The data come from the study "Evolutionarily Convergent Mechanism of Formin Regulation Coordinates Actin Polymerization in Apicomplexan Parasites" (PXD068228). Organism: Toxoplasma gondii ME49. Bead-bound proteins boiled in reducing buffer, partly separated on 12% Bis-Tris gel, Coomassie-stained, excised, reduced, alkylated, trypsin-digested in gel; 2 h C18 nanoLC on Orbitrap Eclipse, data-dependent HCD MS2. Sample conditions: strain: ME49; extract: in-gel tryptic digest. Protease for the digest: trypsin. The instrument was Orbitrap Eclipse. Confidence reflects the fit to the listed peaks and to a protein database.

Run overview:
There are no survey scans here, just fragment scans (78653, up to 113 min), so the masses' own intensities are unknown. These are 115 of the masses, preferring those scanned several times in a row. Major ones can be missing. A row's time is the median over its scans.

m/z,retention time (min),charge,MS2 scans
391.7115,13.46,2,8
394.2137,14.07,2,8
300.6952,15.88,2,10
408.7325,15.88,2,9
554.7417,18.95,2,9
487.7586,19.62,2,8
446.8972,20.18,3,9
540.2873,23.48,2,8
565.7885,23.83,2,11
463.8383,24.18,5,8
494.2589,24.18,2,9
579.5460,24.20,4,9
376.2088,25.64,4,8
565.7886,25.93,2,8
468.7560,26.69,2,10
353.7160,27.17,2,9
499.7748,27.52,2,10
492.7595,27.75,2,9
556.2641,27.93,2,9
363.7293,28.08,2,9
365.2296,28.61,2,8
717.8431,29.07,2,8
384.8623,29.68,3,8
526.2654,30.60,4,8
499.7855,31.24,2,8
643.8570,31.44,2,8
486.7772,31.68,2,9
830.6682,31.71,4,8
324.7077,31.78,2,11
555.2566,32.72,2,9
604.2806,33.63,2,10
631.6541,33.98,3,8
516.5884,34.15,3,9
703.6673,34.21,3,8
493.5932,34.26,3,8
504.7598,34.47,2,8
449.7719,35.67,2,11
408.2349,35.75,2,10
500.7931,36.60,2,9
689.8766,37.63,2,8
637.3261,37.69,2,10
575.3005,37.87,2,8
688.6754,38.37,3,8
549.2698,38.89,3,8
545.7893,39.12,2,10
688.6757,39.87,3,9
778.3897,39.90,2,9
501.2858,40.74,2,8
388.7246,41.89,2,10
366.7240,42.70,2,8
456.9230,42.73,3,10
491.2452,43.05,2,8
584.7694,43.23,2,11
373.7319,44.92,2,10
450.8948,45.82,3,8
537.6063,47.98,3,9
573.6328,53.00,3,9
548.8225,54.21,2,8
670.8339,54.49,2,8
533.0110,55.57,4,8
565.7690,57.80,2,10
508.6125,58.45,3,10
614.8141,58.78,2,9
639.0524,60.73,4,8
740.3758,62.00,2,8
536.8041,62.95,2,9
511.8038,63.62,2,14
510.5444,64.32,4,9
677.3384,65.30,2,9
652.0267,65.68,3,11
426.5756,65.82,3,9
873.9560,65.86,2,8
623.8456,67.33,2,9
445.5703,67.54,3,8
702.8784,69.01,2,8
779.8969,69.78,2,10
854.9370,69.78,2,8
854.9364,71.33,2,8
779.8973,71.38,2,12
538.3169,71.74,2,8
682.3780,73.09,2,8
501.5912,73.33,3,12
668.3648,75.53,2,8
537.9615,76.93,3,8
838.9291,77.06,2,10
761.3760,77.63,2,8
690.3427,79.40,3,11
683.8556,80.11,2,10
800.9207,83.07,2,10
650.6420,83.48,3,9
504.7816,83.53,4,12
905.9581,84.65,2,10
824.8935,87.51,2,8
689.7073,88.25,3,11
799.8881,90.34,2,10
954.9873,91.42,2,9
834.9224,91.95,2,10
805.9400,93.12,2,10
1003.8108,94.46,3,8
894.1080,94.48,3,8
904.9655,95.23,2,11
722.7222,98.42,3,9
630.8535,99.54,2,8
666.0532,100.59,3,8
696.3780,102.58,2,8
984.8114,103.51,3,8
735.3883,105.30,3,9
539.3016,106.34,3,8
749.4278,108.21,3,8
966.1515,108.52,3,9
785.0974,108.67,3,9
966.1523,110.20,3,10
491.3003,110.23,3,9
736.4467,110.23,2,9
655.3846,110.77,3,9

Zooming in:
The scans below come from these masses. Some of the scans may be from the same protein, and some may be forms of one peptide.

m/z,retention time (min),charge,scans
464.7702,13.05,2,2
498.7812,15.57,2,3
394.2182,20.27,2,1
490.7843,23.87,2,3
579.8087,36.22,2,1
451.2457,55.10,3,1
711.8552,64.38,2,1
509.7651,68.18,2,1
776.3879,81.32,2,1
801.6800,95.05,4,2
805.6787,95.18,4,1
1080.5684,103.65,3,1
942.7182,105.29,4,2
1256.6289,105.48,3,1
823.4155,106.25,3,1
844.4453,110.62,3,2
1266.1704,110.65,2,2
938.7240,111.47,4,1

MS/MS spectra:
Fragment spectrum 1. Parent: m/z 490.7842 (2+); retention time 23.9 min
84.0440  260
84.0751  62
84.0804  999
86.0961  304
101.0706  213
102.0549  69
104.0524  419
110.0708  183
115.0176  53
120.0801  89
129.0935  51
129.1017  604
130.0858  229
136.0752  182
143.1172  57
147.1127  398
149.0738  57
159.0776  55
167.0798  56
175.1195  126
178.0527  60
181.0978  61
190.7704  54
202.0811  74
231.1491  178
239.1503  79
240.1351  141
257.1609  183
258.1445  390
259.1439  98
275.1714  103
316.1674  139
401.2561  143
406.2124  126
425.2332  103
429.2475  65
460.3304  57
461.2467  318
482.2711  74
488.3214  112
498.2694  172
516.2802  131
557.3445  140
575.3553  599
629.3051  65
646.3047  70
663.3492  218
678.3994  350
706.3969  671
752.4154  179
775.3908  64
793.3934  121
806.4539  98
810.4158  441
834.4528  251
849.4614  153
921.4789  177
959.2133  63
Top hit: K[+42.0470]FGLSMQK 0.90
From: Formin FRM1 (TGRH88_033580, A0A7J6K581)
Identified fragments: {"immonium Q-NH3": 84.0440, "immonium K-NH3": 84.0804, "immonium L/I": 86.0961, "immonium Q": 101.0706, "immonium M": 104.0524, "immonium F": 120.0801, "y1-H2O": 129.1017, "y1-NH3": 130.0858, "y1": 147.1127, "y2-H2O": 257.1609, "y2-NH3": 258.1445, "y2": 275.1714, "y3": 406.2124, "a4": 460.3304, "precursor-NH3^2": 482.2711, "b4": 488.3214, "b5-H2O": 557.3445, "b5": 575.3553, "y6": 663.3492, "a6": 678.3994, "b6": 706.3969, "y7-NH3": 793.3934, "a7": 806.4539, "y7": 810.4158, "b7": 834.4528}

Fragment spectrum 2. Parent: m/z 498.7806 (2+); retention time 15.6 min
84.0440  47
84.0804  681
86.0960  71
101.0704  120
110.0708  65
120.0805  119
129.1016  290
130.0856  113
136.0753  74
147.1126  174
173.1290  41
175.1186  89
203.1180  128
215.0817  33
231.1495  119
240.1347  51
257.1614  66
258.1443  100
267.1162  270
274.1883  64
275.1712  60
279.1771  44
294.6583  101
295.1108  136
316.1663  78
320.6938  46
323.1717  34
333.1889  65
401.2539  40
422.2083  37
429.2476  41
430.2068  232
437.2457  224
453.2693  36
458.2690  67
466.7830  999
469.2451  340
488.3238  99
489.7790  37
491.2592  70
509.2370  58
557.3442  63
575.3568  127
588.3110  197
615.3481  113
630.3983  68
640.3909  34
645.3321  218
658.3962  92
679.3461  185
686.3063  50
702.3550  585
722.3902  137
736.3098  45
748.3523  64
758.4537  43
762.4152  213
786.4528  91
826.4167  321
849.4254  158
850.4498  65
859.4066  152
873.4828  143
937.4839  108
Against scan 1, this peptide measures about 15.99 Da heavier. Recurring here: scan 1's b4, b5, y1 and y2. Moved by the same mass: that scan's b6 to 722.3902, b7 to 850.4498, y3 to 422.2083, y6 to 679.3461, y7 to 826.4167.
Top hit: K[+42.0470]FGLSM[+15.9949]QK 0.90
From: Formin FRM1 (TGRH88_033580, A0A7J6K581)
Identified fragments: {"immonium Q-NH3": 84.0440, "immonium K-NH3": 84.0804, "immonium L/I": 86.0960, "immonium Q": 101.0704, "immonium F": 120.0805, "y1-H2O": 129.1016, "y1-NH3": 130.0856, "y1": 147.1126, "y2-H2O": 257.1614, "y2-NH3": 258.1443, "y2": 275.1712, "b5-H2O^2": 279.1771, "y3": 422.2083, "precursor-CH4SO^2": 466.7830, "b4": 488.3238, "precursor-H2O^2": 489.7790, "y4": 509.2370, "b5-H2O": 557.3442, "b5": 575.3568, "y6-CH4SO": 615.3481, "b6-CH4SO": 658.3962, "y6": 679.3461, "b6": 722.3902, "y7-CH4SO": 762.4152, "b7-CH4SO": 786.4528, "y7": 826.4167, "b7": 850.4498}

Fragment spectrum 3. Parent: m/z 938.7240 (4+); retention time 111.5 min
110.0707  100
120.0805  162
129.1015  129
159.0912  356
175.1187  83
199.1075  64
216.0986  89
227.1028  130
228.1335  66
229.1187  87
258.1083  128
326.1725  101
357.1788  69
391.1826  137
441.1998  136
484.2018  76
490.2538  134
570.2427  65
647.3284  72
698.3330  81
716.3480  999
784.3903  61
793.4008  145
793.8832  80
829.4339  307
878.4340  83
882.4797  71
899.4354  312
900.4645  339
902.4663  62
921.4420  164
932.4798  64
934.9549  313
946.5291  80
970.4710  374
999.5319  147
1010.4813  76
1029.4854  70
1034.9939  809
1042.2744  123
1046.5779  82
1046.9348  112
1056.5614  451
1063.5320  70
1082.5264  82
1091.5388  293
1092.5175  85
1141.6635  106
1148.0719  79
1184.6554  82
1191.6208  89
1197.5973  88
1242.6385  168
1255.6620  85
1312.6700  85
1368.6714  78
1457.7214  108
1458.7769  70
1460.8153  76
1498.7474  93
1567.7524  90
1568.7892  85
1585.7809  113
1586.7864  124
Top hit: GEAVLEQGHPHMVLSPDAAELLSQWGVALPEVDEK 0.99
From: Formin FRM1 (TGRH88_033580, A0A7J6K581)
Identified fragments: {"immonium H": 110.0707, "y1-H2O": 129.1015, "immonium W": 159.0912, "int PE-CO": 199.1075, "int SQ": 216.0986, "int PE": 227.1028, "int GVA": 228.1335, "int EV": 229.1187, "b3": 258.1083, "int PEV": 326.1725, "b4": 357.1788, "y3": 391.1826, "int PEVD": 441.1998, "int PDAAE": 484.2018, "y4": 490.2538, "int PEVDE": 570.2427, "b19^3": 647.3284, "y6-H2O": 698.3330, "y6": 716.3480, "b8": 784.3903, "b15^2": 793.4008, "y7": 829.4339, "b17^2": 899.4354, "y8": 900.4645, "b9": 921.4420, "b18^2": 934.9549, "b19^2": 970.4710, "y9": 999.5319, "b20^2": 1034.9939, "y10": 1056.5614, "b21-H2O^2": 1082.5264, "b21^2": 1091.5388, "b22^2": 1148.0719, "y11": 1242.6385, "b26-NH3^2": 1368.6714, "y13": 1457.7214, "b14": 1498.7474, "b15-H2O": 1567.7524, "y29-NH3^2": 1568.7892, "b15": 1585.7809, "b15 M+1": 1586.7864}

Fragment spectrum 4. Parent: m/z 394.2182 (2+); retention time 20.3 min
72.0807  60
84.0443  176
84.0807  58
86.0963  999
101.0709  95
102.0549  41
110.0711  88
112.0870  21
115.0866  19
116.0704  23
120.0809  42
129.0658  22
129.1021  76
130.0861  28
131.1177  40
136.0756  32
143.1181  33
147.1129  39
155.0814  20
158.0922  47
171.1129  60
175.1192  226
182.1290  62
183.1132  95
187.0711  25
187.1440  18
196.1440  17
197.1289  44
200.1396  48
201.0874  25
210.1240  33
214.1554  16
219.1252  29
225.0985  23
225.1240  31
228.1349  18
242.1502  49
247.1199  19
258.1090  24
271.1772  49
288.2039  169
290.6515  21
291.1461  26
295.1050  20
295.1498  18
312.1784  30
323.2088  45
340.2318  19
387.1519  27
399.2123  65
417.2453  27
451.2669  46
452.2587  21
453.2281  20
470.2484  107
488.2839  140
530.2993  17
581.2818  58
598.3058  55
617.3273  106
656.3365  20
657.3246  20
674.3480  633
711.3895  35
Top hit: IGEAELR 0.99
From: Formin FRM1 (TGRH88_033580, A0A7J6K581)
Identified fragments: {"immonium E-H2O": 84.0443, "immonium L/I": 86.0963, "immonium E": 102.0549, "immonium R-NH3": 112.0870, "a2": 143.1181, "y1-NH3": 158.0922, "b2": 171.1129, "y1": 175.1192, "int GE": 187.0711, "int EA": 201.0874, "int GEA": 258.1090, "y2-NH3": 271.1772, "y2": 288.2039, "int GEAE": 387.1519, "y3": 417.2453, "y4": 488.2839, "y5": 617.3273, "y6-H2O": 656.3365, "y6-NH3": 657.3246, "y6": 674.3480}

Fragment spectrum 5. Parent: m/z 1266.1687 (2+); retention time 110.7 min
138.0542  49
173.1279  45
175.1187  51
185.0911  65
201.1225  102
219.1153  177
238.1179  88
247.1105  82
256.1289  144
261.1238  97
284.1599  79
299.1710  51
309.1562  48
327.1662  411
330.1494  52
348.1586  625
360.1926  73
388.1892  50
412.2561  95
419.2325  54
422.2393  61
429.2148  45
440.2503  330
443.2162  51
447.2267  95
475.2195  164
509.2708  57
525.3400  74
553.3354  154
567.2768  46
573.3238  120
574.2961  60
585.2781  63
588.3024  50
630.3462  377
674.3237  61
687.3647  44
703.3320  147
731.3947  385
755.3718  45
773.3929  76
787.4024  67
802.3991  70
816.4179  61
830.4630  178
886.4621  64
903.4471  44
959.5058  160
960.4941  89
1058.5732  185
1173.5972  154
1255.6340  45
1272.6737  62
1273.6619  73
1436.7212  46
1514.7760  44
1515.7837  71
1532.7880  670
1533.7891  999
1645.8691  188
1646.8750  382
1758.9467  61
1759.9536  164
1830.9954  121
Top hit: SLM[+15.9949]VPSAAILPYVDVEVTGPDTLK 0.99
From: Formin FRM1 (TGRH88_033580, A0A7J6K581)
Identified fragments: {"a2": 173.1279, "int PS": 185.0911, "b2": 201.1225, "int M[+15.9949]V-CO": 219.1153, "int PSA-H2O": 238.1179, "int M[+15.9949]V": 247.1105, "int PSA": 256.1289, "int PY": 261.1238, "b3-CH4SO": 284.1599, "int PSAA": 327.1662, "b3-H2O": 330.1494, "b3": 348.1586, "int LM[+15.9949]V": 360.1926, "a4": 419.2325, "b4-H2O": 429.2148, "int PSAAI": 440.2503, "int VDVE": 443.2162, "b4": 447.2267, "int PYVD": 475.2195, "int PSAAIL": 553.3354, "y5": 573.3238, "y6": 630.3462, "int PYVDVE": 703.3320, "y7": 731.3947, "b8-H2O": 755.3718, "b8": 773.3929, "y8": 830.4630, "b9": 886.4621, "y9": 959.5058, "y10": 1058.5732, "y11": 1173.5972, "y12-NH3": 1255.6340, "y12": 1272.6737, "y14-H2O": 1514.7760, "y14-H2O M+1": 1515.7837, "y14": 1532.7880, "y14 M+1": 1533.7891, "y15": 1645.8691, "y16": 1758.9467}

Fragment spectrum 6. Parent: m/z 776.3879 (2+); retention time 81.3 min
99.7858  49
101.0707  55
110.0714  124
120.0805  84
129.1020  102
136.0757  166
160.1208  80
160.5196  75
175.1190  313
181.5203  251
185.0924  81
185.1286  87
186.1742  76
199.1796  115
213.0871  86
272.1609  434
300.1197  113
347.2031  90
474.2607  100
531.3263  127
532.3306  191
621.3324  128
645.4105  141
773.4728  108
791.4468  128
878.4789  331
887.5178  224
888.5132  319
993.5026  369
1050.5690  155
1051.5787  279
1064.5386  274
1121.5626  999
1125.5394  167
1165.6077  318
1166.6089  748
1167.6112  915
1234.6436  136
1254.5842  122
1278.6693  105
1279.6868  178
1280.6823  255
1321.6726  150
Top hit: ETSLGADSGLFALDR 0.99
From: Formin FRM1 (TGRH88_033580, A0A7J6K581)
Identified fragments: {"immonium F": 120.0805, "y1": 175.1190, "b2-H2O": 213.0871, "b3-H2O": 300.1197, "y4": 474.2607, "y5": 621.3324, "y7": 791.4468, "y8": 878.4789, "y9": 993.5026, "y10": 1064.5386, "y11": 1121.5626, "y12": 1234.6436, "y13": 1321.6726}

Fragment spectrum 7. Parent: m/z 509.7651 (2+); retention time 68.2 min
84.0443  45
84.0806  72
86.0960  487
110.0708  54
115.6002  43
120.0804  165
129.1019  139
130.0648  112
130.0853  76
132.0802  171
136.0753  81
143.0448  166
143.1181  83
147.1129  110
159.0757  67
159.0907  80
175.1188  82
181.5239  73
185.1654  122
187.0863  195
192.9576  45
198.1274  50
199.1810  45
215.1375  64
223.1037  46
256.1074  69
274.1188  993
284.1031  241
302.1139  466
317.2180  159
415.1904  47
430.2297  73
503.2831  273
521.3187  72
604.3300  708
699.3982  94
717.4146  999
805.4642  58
Top hit: DWLTGEGLK 0.99
From: Formin FRM1 (TGRH88_033580, A0A7J6K581)
Identified fragments: {"immonium E-H2O": 84.0443, "immonium K-NH3": 84.0806, "immonium L/I": 86.0960, "y1-H2O": 129.1019, "y1-NH3": 130.0853, "y1": 147.1129, "int TG": 159.0757, "immonium W": 159.0907, "int LT": 215.1375, "a2": 274.1188, "b2-H2O": 284.1031, "b2": 302.1139, "y3": 317.2180, "y5": 503.2831, "y6": 604.3300, "y7-H2O": 699.3982, "y7": 717.4146}

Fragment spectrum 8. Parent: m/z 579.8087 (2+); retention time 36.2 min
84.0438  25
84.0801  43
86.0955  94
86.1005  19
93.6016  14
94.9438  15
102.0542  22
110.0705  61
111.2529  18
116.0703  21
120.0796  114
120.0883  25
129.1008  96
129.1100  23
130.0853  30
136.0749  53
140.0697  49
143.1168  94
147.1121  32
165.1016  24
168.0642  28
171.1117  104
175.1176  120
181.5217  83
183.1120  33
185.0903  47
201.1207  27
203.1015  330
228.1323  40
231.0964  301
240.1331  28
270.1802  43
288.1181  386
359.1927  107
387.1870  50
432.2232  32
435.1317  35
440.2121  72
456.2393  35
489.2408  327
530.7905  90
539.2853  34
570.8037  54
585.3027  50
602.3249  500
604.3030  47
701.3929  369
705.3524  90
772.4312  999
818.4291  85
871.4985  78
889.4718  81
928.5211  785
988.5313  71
Top hit: TEGVAVLGQER 0.99
From: Formin FRM1 (TGRH88_033580, A0A7J6K581)
Identified fragments: {"immonium E-H2O": 84.0438, "immonium L/I": 86.0955, "immonium E": 102.0542, "y1": 175.1176, "a2": 203.1015, "int GVA": 228.1323, "b2": 231.0964, "b3": 288.1181, "a4": 359.1927, "b4": 387.1870, "y3": 432.2232, "b5-H2O": 440.2121, "y4": 489.2408, "b6-H2O": 539.2853, "precursor-H2O^2": 570.8037, "y5-NH3": 585.3027, "y5": 602.3249, "y6": 701.3929, "y7": 772.4312, "y8": 871.4985, "y9": 928.5211}
Probably mixed in: AVVALTAETQR, 2+, precursor 579.83. Ions: b2 171.1117, b3 270.1802, y5 604.3030, y6 705.3524, y8 889.4718

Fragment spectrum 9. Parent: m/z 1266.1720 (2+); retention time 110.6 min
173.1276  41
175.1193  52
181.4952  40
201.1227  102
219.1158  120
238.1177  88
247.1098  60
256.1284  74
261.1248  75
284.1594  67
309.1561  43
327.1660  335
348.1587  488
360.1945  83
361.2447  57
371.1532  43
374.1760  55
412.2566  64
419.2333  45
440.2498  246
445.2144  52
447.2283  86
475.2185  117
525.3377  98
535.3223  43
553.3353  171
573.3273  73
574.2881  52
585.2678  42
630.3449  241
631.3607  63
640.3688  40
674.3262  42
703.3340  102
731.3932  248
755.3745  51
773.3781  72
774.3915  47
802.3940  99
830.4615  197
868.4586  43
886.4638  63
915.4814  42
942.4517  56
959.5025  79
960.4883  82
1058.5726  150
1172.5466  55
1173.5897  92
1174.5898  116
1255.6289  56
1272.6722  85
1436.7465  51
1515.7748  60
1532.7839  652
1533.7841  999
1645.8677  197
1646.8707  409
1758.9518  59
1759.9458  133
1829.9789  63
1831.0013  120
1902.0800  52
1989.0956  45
The same precursor as scan 5 and at about the same time. Recurring here: scan 5's y8, y9, y10, y11, y12, y14, y15 and y16.
Top hit: SLM[+15.9949]VPSAAILPYVDVEVTGPDTLK 0.99
From: Formin FRM1 (TGRH88_033580, A0A7J6K581)
Identified fragments: {"a2": 173.1276, "b2": 201.1227, "int M[+15.9949]V-CO": 219.1158, "int PSA-H2O": 238.1177, "int M[+15.9949]V": 247.1098, "int PSA": 256.1284, "int LM[+15.9949]": 261.1248, "b3-CH4SO": 284.1594, "int PSAA": 327.1660, "b3": 348.1587, "int LM[+15.9949]V": 360.1945, "y3": 361.2447, "int TGPD": 371.1532, "a4": 419.2333, "int PSAAI": 440.2498, "b4": 447.2283, "int PYVD": 475.2185, "int PSAAIL": 553.3353, "y5": 573.3273, "int PYVDV": 574.2881, "y6": 630.3449, "int PYVDVE": 703.3340, "y7": 731.3932, "b8-H2O": 755.3745, "b8": 773.3781, "y8": 830.4615, "b9-H2O": 868.4586, "b9": 886.4638, "y9": 959.5025, "y10": 1058.5726, "y11": 1173.5897, "y11 M+1": 1174.5898, "y12-NH3": 1255.6289, "y12": 1272.6722, "y14": 1532.7839, "y14 M+1": 1533.7841, "y15": 1645.8677, "y16": 1758.9518, "y17": 1829.9789}

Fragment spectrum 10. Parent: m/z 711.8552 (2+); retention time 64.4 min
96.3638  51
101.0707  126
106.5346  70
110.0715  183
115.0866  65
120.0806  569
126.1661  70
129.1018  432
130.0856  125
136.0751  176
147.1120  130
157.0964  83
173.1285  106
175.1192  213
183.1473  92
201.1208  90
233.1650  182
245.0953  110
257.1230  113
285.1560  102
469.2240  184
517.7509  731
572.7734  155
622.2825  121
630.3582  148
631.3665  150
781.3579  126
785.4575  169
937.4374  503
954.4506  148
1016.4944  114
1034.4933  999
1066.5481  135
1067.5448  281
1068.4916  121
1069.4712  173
Top hit: FLQPPAFDSSASR 0.75
From: Formin FRM1 (TGRH88_033580, A0A7J6K581), if the peptide is right
Identified fragments: {"immonium Q": 101.0707, "immonium F": 120.0806, "y1": 175.1192, "a2": 233.1650, "y9^2": 469.2240, "y10^2": 517.7509, "y11-H2O^2": 572.7734, "y6": 622.2825, "y9": 937.4374, "y10": 1034.4933}

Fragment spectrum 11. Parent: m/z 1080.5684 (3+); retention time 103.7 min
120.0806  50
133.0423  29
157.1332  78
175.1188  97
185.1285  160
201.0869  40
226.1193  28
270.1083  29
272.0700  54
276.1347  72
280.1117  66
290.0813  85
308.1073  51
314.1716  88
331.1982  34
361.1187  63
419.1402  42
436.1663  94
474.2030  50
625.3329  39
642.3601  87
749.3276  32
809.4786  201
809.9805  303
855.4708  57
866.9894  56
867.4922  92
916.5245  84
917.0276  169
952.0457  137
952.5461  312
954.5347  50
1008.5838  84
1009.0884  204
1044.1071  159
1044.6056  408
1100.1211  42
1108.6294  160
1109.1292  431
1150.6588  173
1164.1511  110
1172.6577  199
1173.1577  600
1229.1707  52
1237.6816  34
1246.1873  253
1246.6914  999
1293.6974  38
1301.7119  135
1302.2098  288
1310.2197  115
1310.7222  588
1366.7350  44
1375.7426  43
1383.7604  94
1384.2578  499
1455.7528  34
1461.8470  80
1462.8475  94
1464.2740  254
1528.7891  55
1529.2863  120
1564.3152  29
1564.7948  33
Top hit: LAEC[+57.0215]FQFQEALAVDRPTLPVVNVPQIER 0.99
From: Formin FRM1 (TGRH88_033580, A0A7J6K581)
Identified fragments: {"immonium F": 120.0806, "immonium C(cam)": 133.0423, "a2": 157.1332, "y1": 175.1188, "b2": 185.1285, "int AE": 201.0869, "int PQ": 226.1193, "int EC[+57.0215]-H2O": 272.0700, "int FQ": 276.1347, "int C[+57.0215]F-CO": 280.1117, "int EC[+57.0215]": 290.0813, "int C[+57.0215]F": 308.1073, "b3": 314.1716, "int AEC[+57.0215]": 361.1187, "int C[+57.0215]FQ": 436.1663, "b4": 474.2030, "y5-NH3": 625.3329, "y5": 642.3601, "b6": 749.3276, "y14^2": 809.4786, "y14^2 M+1": 809.9805, "y7": 855.4708, "y15^2": 866.9894, "y15^2 M+1": 867.4922, "y16^2": 916.5245, "y16^2 M+1": 917.0276, "y17^2": 952.0457, "y8": 954.5347, "y18^2": 1008.5838, "y19^2": 1044.1071, "y20-NH3^2": 1100.1211, "y20^2": 1108.6294, "y10": 1150.6588, "y21-NH3^2": 1164.1511, "y21^2": 1172.6577, "y22-NH3^2": 1237.6816, "y22^2": 1246.1873, "y23-NH3^2": 1301.7119, "y23-NH3^2 M+1": 1302.2098, "y23^2": 1310.2197, "y24^2": 1383.7604, "y13": 1461.8470, "y13 M+1": 1462.8475}

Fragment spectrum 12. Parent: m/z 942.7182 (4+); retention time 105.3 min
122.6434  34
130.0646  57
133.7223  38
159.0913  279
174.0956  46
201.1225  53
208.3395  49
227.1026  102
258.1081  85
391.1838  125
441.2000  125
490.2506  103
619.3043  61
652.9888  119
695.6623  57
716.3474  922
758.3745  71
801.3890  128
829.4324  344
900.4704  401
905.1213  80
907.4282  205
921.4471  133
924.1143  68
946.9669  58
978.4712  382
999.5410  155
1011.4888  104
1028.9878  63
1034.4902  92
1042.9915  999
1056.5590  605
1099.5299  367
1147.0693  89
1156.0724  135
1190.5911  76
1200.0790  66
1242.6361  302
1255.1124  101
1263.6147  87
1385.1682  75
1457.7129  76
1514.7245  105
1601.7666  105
Compared with scan 3, this peptide measures about 15.98 Da heavier. Recurring here: scan 3's y4, y6, y7, y8, y9, y10, y11 and y13. Shifted by that mass, divided by the ion's charge: that scan's b14 to 1514.7245, b15 to 1601.7666, b15^2 to 801.3890, b17^2 to 907.4282, b19^2 to 978.4712.
Top hit: GEAVLEQGHPHM[+15.9949]VLSPDAAELLSQWGVALPEVDEK 0.99
From: Formin FRM1 (TGRH88_033580, A0A7J6K581)
Identified fragments: {"immonium W": 159.0913, "int LS": 201.1225, "int PE": 227.1026, "b3": 258.1081, "y3": 391.1838, "int PEVD": 441.2000, "y4": 490.2506, "b20^3": 695.6623, "y6": 716.3474, "b15^2": 801.3890, "y7": 829.4324, "y8": 900.4704, "b17^2": 907.4282, "b9": 921.4471, "b19^2": 978.4712, "y9": 999.5410, "b20-NH3^2": 1034.4902, "b20^2": 1042.9915, "y10": 1056.5590, "b21^2": 1099.5299, "b22-H2O^2": 1147.0693, "b22^2": 1156.0724, "b23-H2O^2": 1190.5911, "y11": 1242.6361, "b24-NH3^2": 1255.1124, "b24^2": 1263.6147, "b26^2": 1385.1682, "y13": 1457.7129, "b14": 1514.7245, "b15": 1601.7666}

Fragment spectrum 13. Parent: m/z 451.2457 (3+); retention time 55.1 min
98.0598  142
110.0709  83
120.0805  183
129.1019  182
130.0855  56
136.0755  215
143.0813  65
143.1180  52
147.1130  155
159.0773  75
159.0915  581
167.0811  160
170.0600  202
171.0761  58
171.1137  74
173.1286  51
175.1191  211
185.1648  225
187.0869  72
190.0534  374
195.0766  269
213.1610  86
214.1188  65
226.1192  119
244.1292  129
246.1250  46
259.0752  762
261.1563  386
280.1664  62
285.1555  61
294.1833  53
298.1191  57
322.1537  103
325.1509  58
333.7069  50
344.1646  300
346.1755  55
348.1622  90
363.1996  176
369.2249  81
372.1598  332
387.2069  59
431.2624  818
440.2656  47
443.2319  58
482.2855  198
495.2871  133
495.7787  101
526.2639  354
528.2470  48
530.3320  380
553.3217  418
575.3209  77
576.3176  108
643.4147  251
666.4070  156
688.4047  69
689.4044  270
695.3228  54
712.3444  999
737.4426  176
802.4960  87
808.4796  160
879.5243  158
Top hit: ASWQAAALAGHLR 0.99
From: Formin FRM1 (TGRH88_033580, A0A7J6K581)
Identified fragments: {"immonium H": 110.0709, "b2": 159.0773, "immonium W": 159.0915, "y1": 175.1191, "int AAA": 214.1188, "y6^2": 333.7069, "y7^2": 369.2249, "y9^2": 440.2656, "y4": 482.2855, "y10-NH3^2": 495.7787, "y5": 553.3217, "y6": 666.4070, "y7": 737.4426, "y8": 808.4796, "y9": 879.5243}

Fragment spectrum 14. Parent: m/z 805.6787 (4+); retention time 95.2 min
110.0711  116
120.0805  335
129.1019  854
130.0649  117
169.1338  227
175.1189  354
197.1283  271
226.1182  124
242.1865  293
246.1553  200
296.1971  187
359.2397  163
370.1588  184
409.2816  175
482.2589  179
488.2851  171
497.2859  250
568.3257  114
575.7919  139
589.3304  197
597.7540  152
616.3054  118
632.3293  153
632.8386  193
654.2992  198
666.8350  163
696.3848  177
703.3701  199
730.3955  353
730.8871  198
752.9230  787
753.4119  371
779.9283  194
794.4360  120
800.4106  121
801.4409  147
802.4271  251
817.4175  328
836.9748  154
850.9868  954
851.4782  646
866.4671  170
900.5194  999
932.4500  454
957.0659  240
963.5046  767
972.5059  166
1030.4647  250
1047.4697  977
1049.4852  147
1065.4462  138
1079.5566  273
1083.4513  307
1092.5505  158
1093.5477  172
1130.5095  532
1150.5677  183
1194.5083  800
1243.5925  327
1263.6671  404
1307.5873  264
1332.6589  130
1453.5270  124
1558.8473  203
Top hit: LKPGVEKDPQLGELPVVILM[+15.9949]DDNNTELAR 0.99
From: Formin FRM1 (TGRH88_033580, A0A7J6K581)
Identified fragments: {"int PV-CO": 169.1338, "y1": 175.1189, "int PV": 197.1283, "int PQ": 226.1182, "b2": 242.1865, "y2": 246.1553, "int PVV": 296.1971, "y3": 359.2397, "int LPVV": 409.2816, "y4": 488.2851, "y5": 589.3304, "y10^2": 597.7540, "y11^2": 654.2992, "b13^2": 696.3848, "y6": 703.3701, "b14^2": 752.9230, "b15^2": 801.4409, "y7": 817.4175, "b16^2": 850.9868, "b17^2": 900.5194, "y8": 932.4500, "b18^2": 957.0659, "y9": 1047.4697, "y10-CH4SO": 1130.5095, "y10": 1194.5083, "y11-CH4SO": 1243.5925, "y11": 1307.5873}

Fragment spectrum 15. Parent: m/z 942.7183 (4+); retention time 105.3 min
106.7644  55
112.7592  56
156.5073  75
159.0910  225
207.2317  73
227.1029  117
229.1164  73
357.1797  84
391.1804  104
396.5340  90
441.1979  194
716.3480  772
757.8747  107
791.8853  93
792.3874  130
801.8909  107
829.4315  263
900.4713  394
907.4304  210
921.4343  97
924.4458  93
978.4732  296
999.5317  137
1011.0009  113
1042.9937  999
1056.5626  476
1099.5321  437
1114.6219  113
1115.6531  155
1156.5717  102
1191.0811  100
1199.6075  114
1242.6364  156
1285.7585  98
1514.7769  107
The same precursor as scan 12 and at about the same time. The peaks in common include scan 12's b21^2, y3, y6, y7, y8, y9, y10 and y11.
Top hit: GEAVLEQGHPHM[+15.9949]VLSPDAAELLSQWGVALPEVDEK 0.90
From: Formin FRM1 (TGRH88_033580, A0A7J6K581)
Identified fragments: {"immonium W": 159.0910, "int PE": 227.1029, "int EV": 229.1164, "b4": 357.1797, "y3": 391.1804, "int PEVD": 441.1979, "y6": 716.3480, "b14^2": 757.8747, "b15-H2O^2": 792.3874, "y7": 829.4315, "y8": 900.4713, "b17^2": 907.4304, "b9": 921.4343, "b19^2": 978.4732, "y9": 999.5317, "b20^2": 1042.9937, "y10": 1056.5626, "b21^2": 1099.5321, "b23-NH3^2": 1191.0811, "b23^2": 1199.6075, "y11": 1242.6364}

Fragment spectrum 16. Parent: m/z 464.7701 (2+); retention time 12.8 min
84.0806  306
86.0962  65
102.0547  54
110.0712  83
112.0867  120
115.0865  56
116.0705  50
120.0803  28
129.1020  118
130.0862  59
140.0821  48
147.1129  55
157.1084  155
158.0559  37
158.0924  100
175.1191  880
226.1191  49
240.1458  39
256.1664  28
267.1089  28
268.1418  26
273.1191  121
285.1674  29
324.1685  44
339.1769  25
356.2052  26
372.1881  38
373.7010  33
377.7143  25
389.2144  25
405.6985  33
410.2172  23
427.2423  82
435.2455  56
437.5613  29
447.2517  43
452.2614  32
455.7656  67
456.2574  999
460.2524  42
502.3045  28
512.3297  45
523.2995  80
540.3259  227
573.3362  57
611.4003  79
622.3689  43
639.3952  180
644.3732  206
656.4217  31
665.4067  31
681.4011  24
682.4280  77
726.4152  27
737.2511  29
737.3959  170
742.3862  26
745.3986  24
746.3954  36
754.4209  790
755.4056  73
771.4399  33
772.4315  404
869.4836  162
Top hit: RQAALVDR 0.99
From: Formin FRM1 (TGRH88_033580, A0A7J6K581)
Identified fragments: {"immonium L/I": 86.0962, "immonium R-NH3": 112.0867, "y1-H2O": 157.1084, "y1-NH3": 158.0924, "y1": 175.1191, "int AAL": 256.1664, "b2-NH3": 268.1418, "y2-NH3": 273.1191, "b2": 285.1674, "b3-NH3": 339.1769, "b3": 356.2052, "y3-NH3": 372.1881, "b7^2": 377.7143, "y3": 389.2144, "b4-NH3": 410.2172, "b4": 427.2423, "precursor-H2O^2": 455.7656, "precursor-NH3^2": 456.2574, "y4": 502.3045, "a5": 512.3297, "b5-NH3": 523.2995, "b5": 540.3259, "y5": 573.3362, "a6": 611.4003, "b6-NH3": 622.3689, "b6": 639.3952, "y6": 644.3732, "b7-NH3": 737.3959, "b7": 754.4209, "y7-NH3": 755.4056, "y7": 772.4315}

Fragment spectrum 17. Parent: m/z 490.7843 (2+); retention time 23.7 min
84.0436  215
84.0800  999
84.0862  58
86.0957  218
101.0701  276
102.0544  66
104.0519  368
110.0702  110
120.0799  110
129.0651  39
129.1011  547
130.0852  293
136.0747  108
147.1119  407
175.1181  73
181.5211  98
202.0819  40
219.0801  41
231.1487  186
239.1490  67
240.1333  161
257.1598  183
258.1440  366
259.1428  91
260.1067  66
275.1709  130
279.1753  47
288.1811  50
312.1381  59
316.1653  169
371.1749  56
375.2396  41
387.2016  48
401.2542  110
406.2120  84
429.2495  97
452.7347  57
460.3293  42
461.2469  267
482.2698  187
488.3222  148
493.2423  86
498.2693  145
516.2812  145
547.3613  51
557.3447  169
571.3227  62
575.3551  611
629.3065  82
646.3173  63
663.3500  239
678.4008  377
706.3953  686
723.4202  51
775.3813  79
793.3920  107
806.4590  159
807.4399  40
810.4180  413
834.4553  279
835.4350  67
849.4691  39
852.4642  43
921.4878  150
Same precursor as scan 1 and at about the same time. The peaks in common include scan 1's b5, b6, b7, y1, y2, y3, y6 and y7.
Top hit: K[+42.0470]FGLSMQK 0.90
From: Formin FRM1 (TGRH88_033580, A0A7J6K581)
Identified fragments: {"immonium Q-NH3": 84.0436, "immonium K-NH3": 84.0800, "immonium L/I": 86.0957, "immonium Q": 101.0701, "immonium M": 104.0519, "immonium F": 120.0799, "y1-H2O": 129.1011, "y1-NH3": 130.0852, "y1": 147.1119, "int SM": 219.0801, "y2-H2O": 257.1598, "y2-NH3": 258.1440, "int MQ": 260.1067, "y2": 275.1709, "b5-H2O^2": 279.1753, "b5^2": 288.1811, "b3": 375.2396, "y3": 406.2120, "a4": 460.3293, "precursor-NH3^2": 482.2698, "b4": 488.3222, "y4": 493.2423, "a5": 547.3613, "b5-H2O": 557.3447, "b5": 575.3551, "y6-NH3": 646.3173, "y6": 663.3500, "a6": 678.4008, "b6": 706.3953, "y7-NH3": 793.3920, "a7": 806.4590, "y7": 810.4180, "b7": 834.4553}

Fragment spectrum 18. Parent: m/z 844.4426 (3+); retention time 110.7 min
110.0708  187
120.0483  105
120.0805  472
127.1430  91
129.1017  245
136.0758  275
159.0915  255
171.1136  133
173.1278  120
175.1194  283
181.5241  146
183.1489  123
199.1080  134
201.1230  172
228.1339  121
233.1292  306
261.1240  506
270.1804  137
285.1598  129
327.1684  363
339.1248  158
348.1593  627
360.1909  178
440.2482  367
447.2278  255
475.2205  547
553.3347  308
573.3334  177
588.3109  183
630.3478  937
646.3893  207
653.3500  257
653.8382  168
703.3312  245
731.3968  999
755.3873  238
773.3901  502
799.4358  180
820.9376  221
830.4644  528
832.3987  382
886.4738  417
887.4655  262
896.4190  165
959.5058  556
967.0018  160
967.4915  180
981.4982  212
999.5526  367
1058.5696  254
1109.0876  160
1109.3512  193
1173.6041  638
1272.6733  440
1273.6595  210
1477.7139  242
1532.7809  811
Same neutral mass as scan 5, at another charge and at about the same time. Shared peaks include that scan's y6, y7, y8, y9, y10, y11, y12 and y14.
Top hit: SLM[+15.9949]VPSAAILPYVDVEVTGPDTLK 0.90
From: Formin FRM1 (TGRH88_033580, A0A7J6K581)
Identified fragments: {"y1-H2O": 129.1017, "immonium Y": 136.0758, "a2": 173.1278, "b2": 201.1230, "int PY-CO": 233.1292, "int PY": 261.1240, "int PSAA": 327.1684, "b3": 348.1593, "int PYV": 360.1909, "int PSAAI": 440.2482, "b4": 447.2278, "int PYVD": 475.2205, "int PSAAIL": 553.3347, "y6": 630.3478, "int PYVDVE": 703.3312, "y7": 731.3968, "b8": 773.3901, "y8": 830.4644, "b9": 886.4738, "y9": 959.5058, "b10": 999.5526, "y10": 1058.5696, "y11": 1173.6041, "y12": 1272.6733, "y14": 1532.7809}

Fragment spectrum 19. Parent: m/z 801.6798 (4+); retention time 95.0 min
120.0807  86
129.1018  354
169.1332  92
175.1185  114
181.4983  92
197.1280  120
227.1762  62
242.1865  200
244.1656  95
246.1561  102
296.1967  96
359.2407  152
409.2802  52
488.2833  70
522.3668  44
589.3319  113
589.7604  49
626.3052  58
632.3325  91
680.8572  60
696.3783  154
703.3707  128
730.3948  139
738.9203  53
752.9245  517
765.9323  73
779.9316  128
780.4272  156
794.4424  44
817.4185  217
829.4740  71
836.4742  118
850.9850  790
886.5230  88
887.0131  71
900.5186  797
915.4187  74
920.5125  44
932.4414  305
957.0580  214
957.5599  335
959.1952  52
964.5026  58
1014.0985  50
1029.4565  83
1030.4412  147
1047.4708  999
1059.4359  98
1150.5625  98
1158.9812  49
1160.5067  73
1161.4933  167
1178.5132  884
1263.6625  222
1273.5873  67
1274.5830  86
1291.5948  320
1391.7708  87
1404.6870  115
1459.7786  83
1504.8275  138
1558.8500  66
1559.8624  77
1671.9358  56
Relative to scan 14, this peptide measures about 16.00 Da lighter. The peaks in common include scan 14's y2, y3, y4, y5, y6, y7, y8 and y9. Moved by the same mass, divided by the ion's charge: that scan's y10 to 1178.5132, y10^2 to 589.7604, y11 to 1291.5948.
Top hit: LKPGVEKDPQLGELPVVILMDDNNTELAR 0.98
From: Formin FRM1 (TGRH88_033580, A0A7J6K581)
Identified fragments: {"int PV-CO": 169.1332, "y1": 175.1185, "int PV": 197.1280, "int IL": 227.1762, "b2": 242.1865, "y2": 246.1561, "int PVV": 296.1967, "y3": 359.2407, "int LPVV": 409.2802, "y4": 488.2833, "int PVVIL": 522.3668, "y5": 589.3319, "y10^2": 589.7604, "b13^2": 696.3783, "y6": 703.3707, "b14^2": 752.9245, "y7": 817.4185, "b16^2": 850.9850, "b17^2": 900.5186, "y8-NH3": 915.4187, "y8": 932.4414, "b18^2": 957.0580, "b18^2 M+1": 957.5599, "y9-H2O": 1029.4565, "y9-NH3": 1030.4412, "y9": 1047.4708, "y10-H2O": 1160.5067, "y10-NH3": 1161.4933, "y10": 1178.5132, "y11-H2O": 1273.5873, "y11-H2O M+1": 1274.5830, "y11": 1291.5948, "y12": 1404.6870, "b14": 1504.8275}

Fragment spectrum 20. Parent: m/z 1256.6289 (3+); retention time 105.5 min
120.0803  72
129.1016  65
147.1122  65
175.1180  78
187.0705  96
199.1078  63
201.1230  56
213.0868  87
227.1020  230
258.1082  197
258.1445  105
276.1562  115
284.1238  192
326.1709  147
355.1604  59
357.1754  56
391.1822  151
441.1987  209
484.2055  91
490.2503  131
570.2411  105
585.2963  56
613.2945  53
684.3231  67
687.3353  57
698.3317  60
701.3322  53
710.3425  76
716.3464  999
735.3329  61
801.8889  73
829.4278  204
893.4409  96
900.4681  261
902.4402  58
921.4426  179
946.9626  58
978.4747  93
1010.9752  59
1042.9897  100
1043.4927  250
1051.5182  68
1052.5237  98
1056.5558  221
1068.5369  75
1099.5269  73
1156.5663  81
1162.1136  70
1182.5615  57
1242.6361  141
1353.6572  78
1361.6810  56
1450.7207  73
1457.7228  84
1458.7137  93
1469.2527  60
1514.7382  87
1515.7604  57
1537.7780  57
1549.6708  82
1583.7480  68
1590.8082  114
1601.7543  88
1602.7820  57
The same neutral mass as scan 15, at another charge and at about the same time. The peaks in common include that scan's b20^2, b21^2, y3, y6, y7, y8, y10 and y11.
Top hit: GEAVLEQGHPHM[+15.9949]VLSPDAAELLSQWGVALPEVDEK 0.99
From: Formin FRM1 (TGRH88_033580, A0A7J6K581)
Identified fragments: {"y1-H2O": 129.1016, "y1": 147.1122, "b2": 187.0705, "int PE-CO": 199.1078, "int LS": 201.1230, "int PD": 213.0868, "int PE": 227.1020, "b3": 258.1082, "y2-H2O": 258.1445, "y2": 276.1562, "int PDA": 284.1238, "int PEV": 326.1709, "int PDAA": 355.1604, "b4": 357.1754, "y3": 391.1822, "int PEVD": 441.1987, "int PDAAE": 484.2055, "y4": 490.2503, "int PEVDE": 570.2411, "y6-H2O": 698.3317, "b13^2": 701.3322, "b7-NH3": 710.3425, "y6": 716.3464, "y7": 829.4278, "a9": 893.4409, "y8": 900.4681, "b9": 921.4426, "b19^2": 978.4747, "b20^2": 1042.9897, "y10": 1056.5558, "b21^2": 1099.5269, "y11": 1242.6361, "y12-NH3": 1353.6572, "y13": 1457.7228, "y13 M+1": 1458.7137, "b14": 1514.7382, "b15-CH4SO": 1537.7780, "b15-H2O": 1583.7480, "b15": 1601.7543}

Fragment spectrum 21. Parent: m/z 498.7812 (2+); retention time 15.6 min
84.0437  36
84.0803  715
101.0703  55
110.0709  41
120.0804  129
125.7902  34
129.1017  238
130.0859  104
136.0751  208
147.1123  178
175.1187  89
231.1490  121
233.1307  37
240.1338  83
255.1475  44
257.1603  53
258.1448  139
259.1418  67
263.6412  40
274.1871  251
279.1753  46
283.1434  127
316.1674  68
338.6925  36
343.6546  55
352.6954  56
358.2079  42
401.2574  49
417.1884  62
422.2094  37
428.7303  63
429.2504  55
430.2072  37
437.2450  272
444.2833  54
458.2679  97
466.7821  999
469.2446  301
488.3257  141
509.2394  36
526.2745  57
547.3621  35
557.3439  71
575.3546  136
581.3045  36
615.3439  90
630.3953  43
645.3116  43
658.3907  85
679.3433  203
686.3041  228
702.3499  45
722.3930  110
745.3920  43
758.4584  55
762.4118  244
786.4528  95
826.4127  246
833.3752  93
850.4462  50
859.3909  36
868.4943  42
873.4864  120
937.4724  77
Same precursor as scan 2 and at about the same time. The peaks in common include that scan's b5, b6, b7, y1, y3, y4, y6 and y7.
Top hit: K[+42.0470]FGLSM[+15.9949]QK 0.90
From: Formin FRM1 (TGRH88_033580, A0A7J6K581)
Identified fragments: {"immonium Q-NH3": 84.0437, "immonium K-NH3": 84.0803, "immonium Q": 101.0703, "immonium F": 120.0804, "y1-H2O": 129.1017, "y1-NH3": 130.0859, "y1": 147.1123, "y2-H2O": 257.1603, "y2-NH3": 258.1448, "b5-H2O^2": 279.1753, "b6-H2O^2": 352.6954, "b3-NH3": 358.2079, "y3": 422.2094, "precursor-CH4SO^2": 466.7821, "b4": 488.3257, "y4": 509.2394, "a5": 547.3621, "b5-H2O": 557.3439, "b5": 575.3546, "y6-CH4SO": 615.3439, "b6-CH4SO": 658.3907, "y6": 679.3433, "b6": 722.3930, "y7-CH4SO": 762.4118, "b7-CH4SO": 786.4528, "y7": 826.4127, "b7": 850.4462}

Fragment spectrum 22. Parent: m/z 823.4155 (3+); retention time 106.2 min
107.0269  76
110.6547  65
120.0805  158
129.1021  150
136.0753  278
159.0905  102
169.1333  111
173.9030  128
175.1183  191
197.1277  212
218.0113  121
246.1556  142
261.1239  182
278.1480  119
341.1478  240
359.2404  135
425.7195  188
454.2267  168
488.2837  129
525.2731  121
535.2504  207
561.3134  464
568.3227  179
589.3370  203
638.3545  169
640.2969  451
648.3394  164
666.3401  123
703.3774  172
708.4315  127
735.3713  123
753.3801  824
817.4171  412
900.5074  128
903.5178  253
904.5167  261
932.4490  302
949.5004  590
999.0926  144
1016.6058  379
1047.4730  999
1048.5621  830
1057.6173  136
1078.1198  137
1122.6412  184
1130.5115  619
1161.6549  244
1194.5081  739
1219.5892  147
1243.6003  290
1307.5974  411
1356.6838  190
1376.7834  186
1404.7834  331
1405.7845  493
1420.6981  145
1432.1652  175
Against scan 14, this peptide measures about 751.46 Da lighter. Shared peaks include scan 14's y4, y5, y6, y7, y8, y9, y10 and y11.
Top hit: DPQLGELPVVILM[+15.9949]DDNNTELAR 0.99
From: Formin FRM1 (TGRH88_033580, A0A7J6K581)
Identified fragments: {"int PV-CO": 169.1333, "y1": 175.1183, "int PV": 197.1277, "y2": 246.1556, "b3": 341.1478, "y3": 359.2404, "b4": 454.2267, "y4": 488.2837, "y5": 589.3370, "int PQLGEL": 638.3545, "b6": 640.2969, "y6": 703.3774, "b7-H2O": 735.3713, "b7": 753.3801, "y7": 817.4171, "y8": 932.4490, "b9": 949.5004, "y9": 1047.4730, "b10": 1048.5621, "y10-CH4SO": 1130.5115, "b11": 1161.6549, "y10": 1194.5081, "y11-CH4SO": 1243.6003, "y11": 1307.5974, "y12-CH4SO": 1356.6838, "y12": 1420.6981}

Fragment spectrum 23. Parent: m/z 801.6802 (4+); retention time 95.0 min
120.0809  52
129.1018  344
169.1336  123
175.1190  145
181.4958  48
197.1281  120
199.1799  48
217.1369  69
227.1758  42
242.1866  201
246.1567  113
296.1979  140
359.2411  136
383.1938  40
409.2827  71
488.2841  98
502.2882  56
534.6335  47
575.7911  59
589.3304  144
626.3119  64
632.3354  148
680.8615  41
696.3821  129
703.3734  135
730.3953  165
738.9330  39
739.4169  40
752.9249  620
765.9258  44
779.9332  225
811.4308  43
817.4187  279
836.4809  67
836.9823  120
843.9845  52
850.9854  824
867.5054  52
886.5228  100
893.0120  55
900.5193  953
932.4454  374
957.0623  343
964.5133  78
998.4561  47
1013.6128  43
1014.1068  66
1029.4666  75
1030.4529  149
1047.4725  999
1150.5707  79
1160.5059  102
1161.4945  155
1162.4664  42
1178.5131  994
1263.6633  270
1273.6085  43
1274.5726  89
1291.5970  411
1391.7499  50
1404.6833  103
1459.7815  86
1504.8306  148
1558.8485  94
Same precursor as scan 19 and at about the same time. Recurring here: scan 19's y5, y6, y7, y8, y9, y10, y11 and y12.
Top hit: LKPGVEKDPQLGELPVVILMDDNNTELAR 0.99
From: Formin FRM1 (TGRH88_033580, A0A7J6K581)
Identified fragments: {"int PV-CO": 169.1336, "y1": 175.1190, "int PV": 197.1281, "int IL-CO": 199.1799, "int IL": 227.1758, "b2": 242.1866, "y2": 246.1567, "int PVV": 296.1979, "y3": 359.2411, "int PGVE": 383.1938, "int LPVV": 409.2827, "y4": 488.2841, "b14^3": 502.2882, "b15^3": 534.6335, "y5": 589.3304, "int PGVEKD": 626.3119, "b13^2": 696.3821, "y6": 703.3734, "b14^2": 752.9249, "y7": 817.4187, "b16^2": 850.9854, "b17^2": 900.5193, "y8": 932.4454, "b18^2": 957.0623, "b19^2": 1013.6128, "b19^2 M+1": 1014.1068, "y9-H2O": 1029.4666, "y9-NH3": 1030.4529, "y9": 1047.4725, "y10-H2O": 1160.5059, "y10-NH3": 1161.4945, "y10": 1178.5131, "y11-NH3": 1274.5726, "y11": 1291.5970, "b13": 1391.7499, "y12": 1404.6833, "b14": 1504.8306}

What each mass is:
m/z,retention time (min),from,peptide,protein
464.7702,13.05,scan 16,RQAALVDR,Formin FRM1 (A0A7J6K581)
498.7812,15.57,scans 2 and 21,K[+42.0470]FGLSM[+15.9949]QK,Formin FRM1 (A0A7J6K581)
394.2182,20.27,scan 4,IGEAELR,Formin FRM1 (A0A7J6K581)
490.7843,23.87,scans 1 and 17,K[+42.0470]FGLSMQK,Formin FRM1 (A0A7J6K581)
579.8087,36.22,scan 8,TEGVAVLGQER,Formin FRM1 (A0A7J6K581)
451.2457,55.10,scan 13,ASWQAAALAGHLR,Formin FRM1 (A0A7J6K581)
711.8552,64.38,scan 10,FLQPPAFDSSASR (uncertain),"Formin FRM1 (A0A7J6K581), if the peptide is right"
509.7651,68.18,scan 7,DWLTGEGLK,Formin FRM1 (A0A7J6K581)
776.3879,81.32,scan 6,ETSLGADSGLFALDR,Formin FRM1 (A0A7J6K581)
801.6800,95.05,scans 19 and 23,LKPGVEKDPQLGELPVVILMDDNNTELAR,Formin FRM1 (A0A7J6K581)
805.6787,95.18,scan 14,LKPGVEKDPQLGELPVVILM[+15.9949]DDNNTELAR,Formin FRM1 (A0A7J6K581)
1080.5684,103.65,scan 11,LAEC[+57.0215]FQFQEALAVDRPTLPVVNVPQIER,Formin FRM1 (A0A7J6K581)
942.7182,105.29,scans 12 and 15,GEAVLEQGHPHM[+15.9949]VLSPDAAELLSQWGVALPEVDEK,Formin FRM1 (A0A7J6K581)
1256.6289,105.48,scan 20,GEAVLEQGHPHM[+15.9949]VLSPDAAELLSQWGVALPEVDEK,Formin FRM1 (A0A7J6K581)
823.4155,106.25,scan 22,DPQLGELPVVILM[+15.9949]DDNNTELAR,Formin FRM1 (A0A7J6K581)
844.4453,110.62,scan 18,SLM[+15.9949]VPSAAILPYVDVEVTGPDTLK,Formin FRM1 (A0A7J6K581)
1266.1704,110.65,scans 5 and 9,SLM[+15.9949]VPSAAILPYVDVEVTGPDTLK,Formin FRM1 (A0A7J6K581)
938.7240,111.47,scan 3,GEAVLEQGHPHMVLSPDAAELLSQWGVALPEVDEK,Formin FRM1 (A0A7J6K581)

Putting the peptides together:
- Scans 1, 2, 3, 4, 5, 6, 7, 8, 9, 11, 12, 13, 14, 15, 16, 17, 18, 19, 20, 21, 22 and 23: 12 peptides of Formin FRM1 (TGRH88_033580, A0A7J6K581). These scans cover residues 1088-1174, 1233-1240, 1761-1773, 1826-1840, 2198-2208, 3899-3905, 4429-4457 and 4500-4516 of its 5011 residues. Scan 10 may belong here too.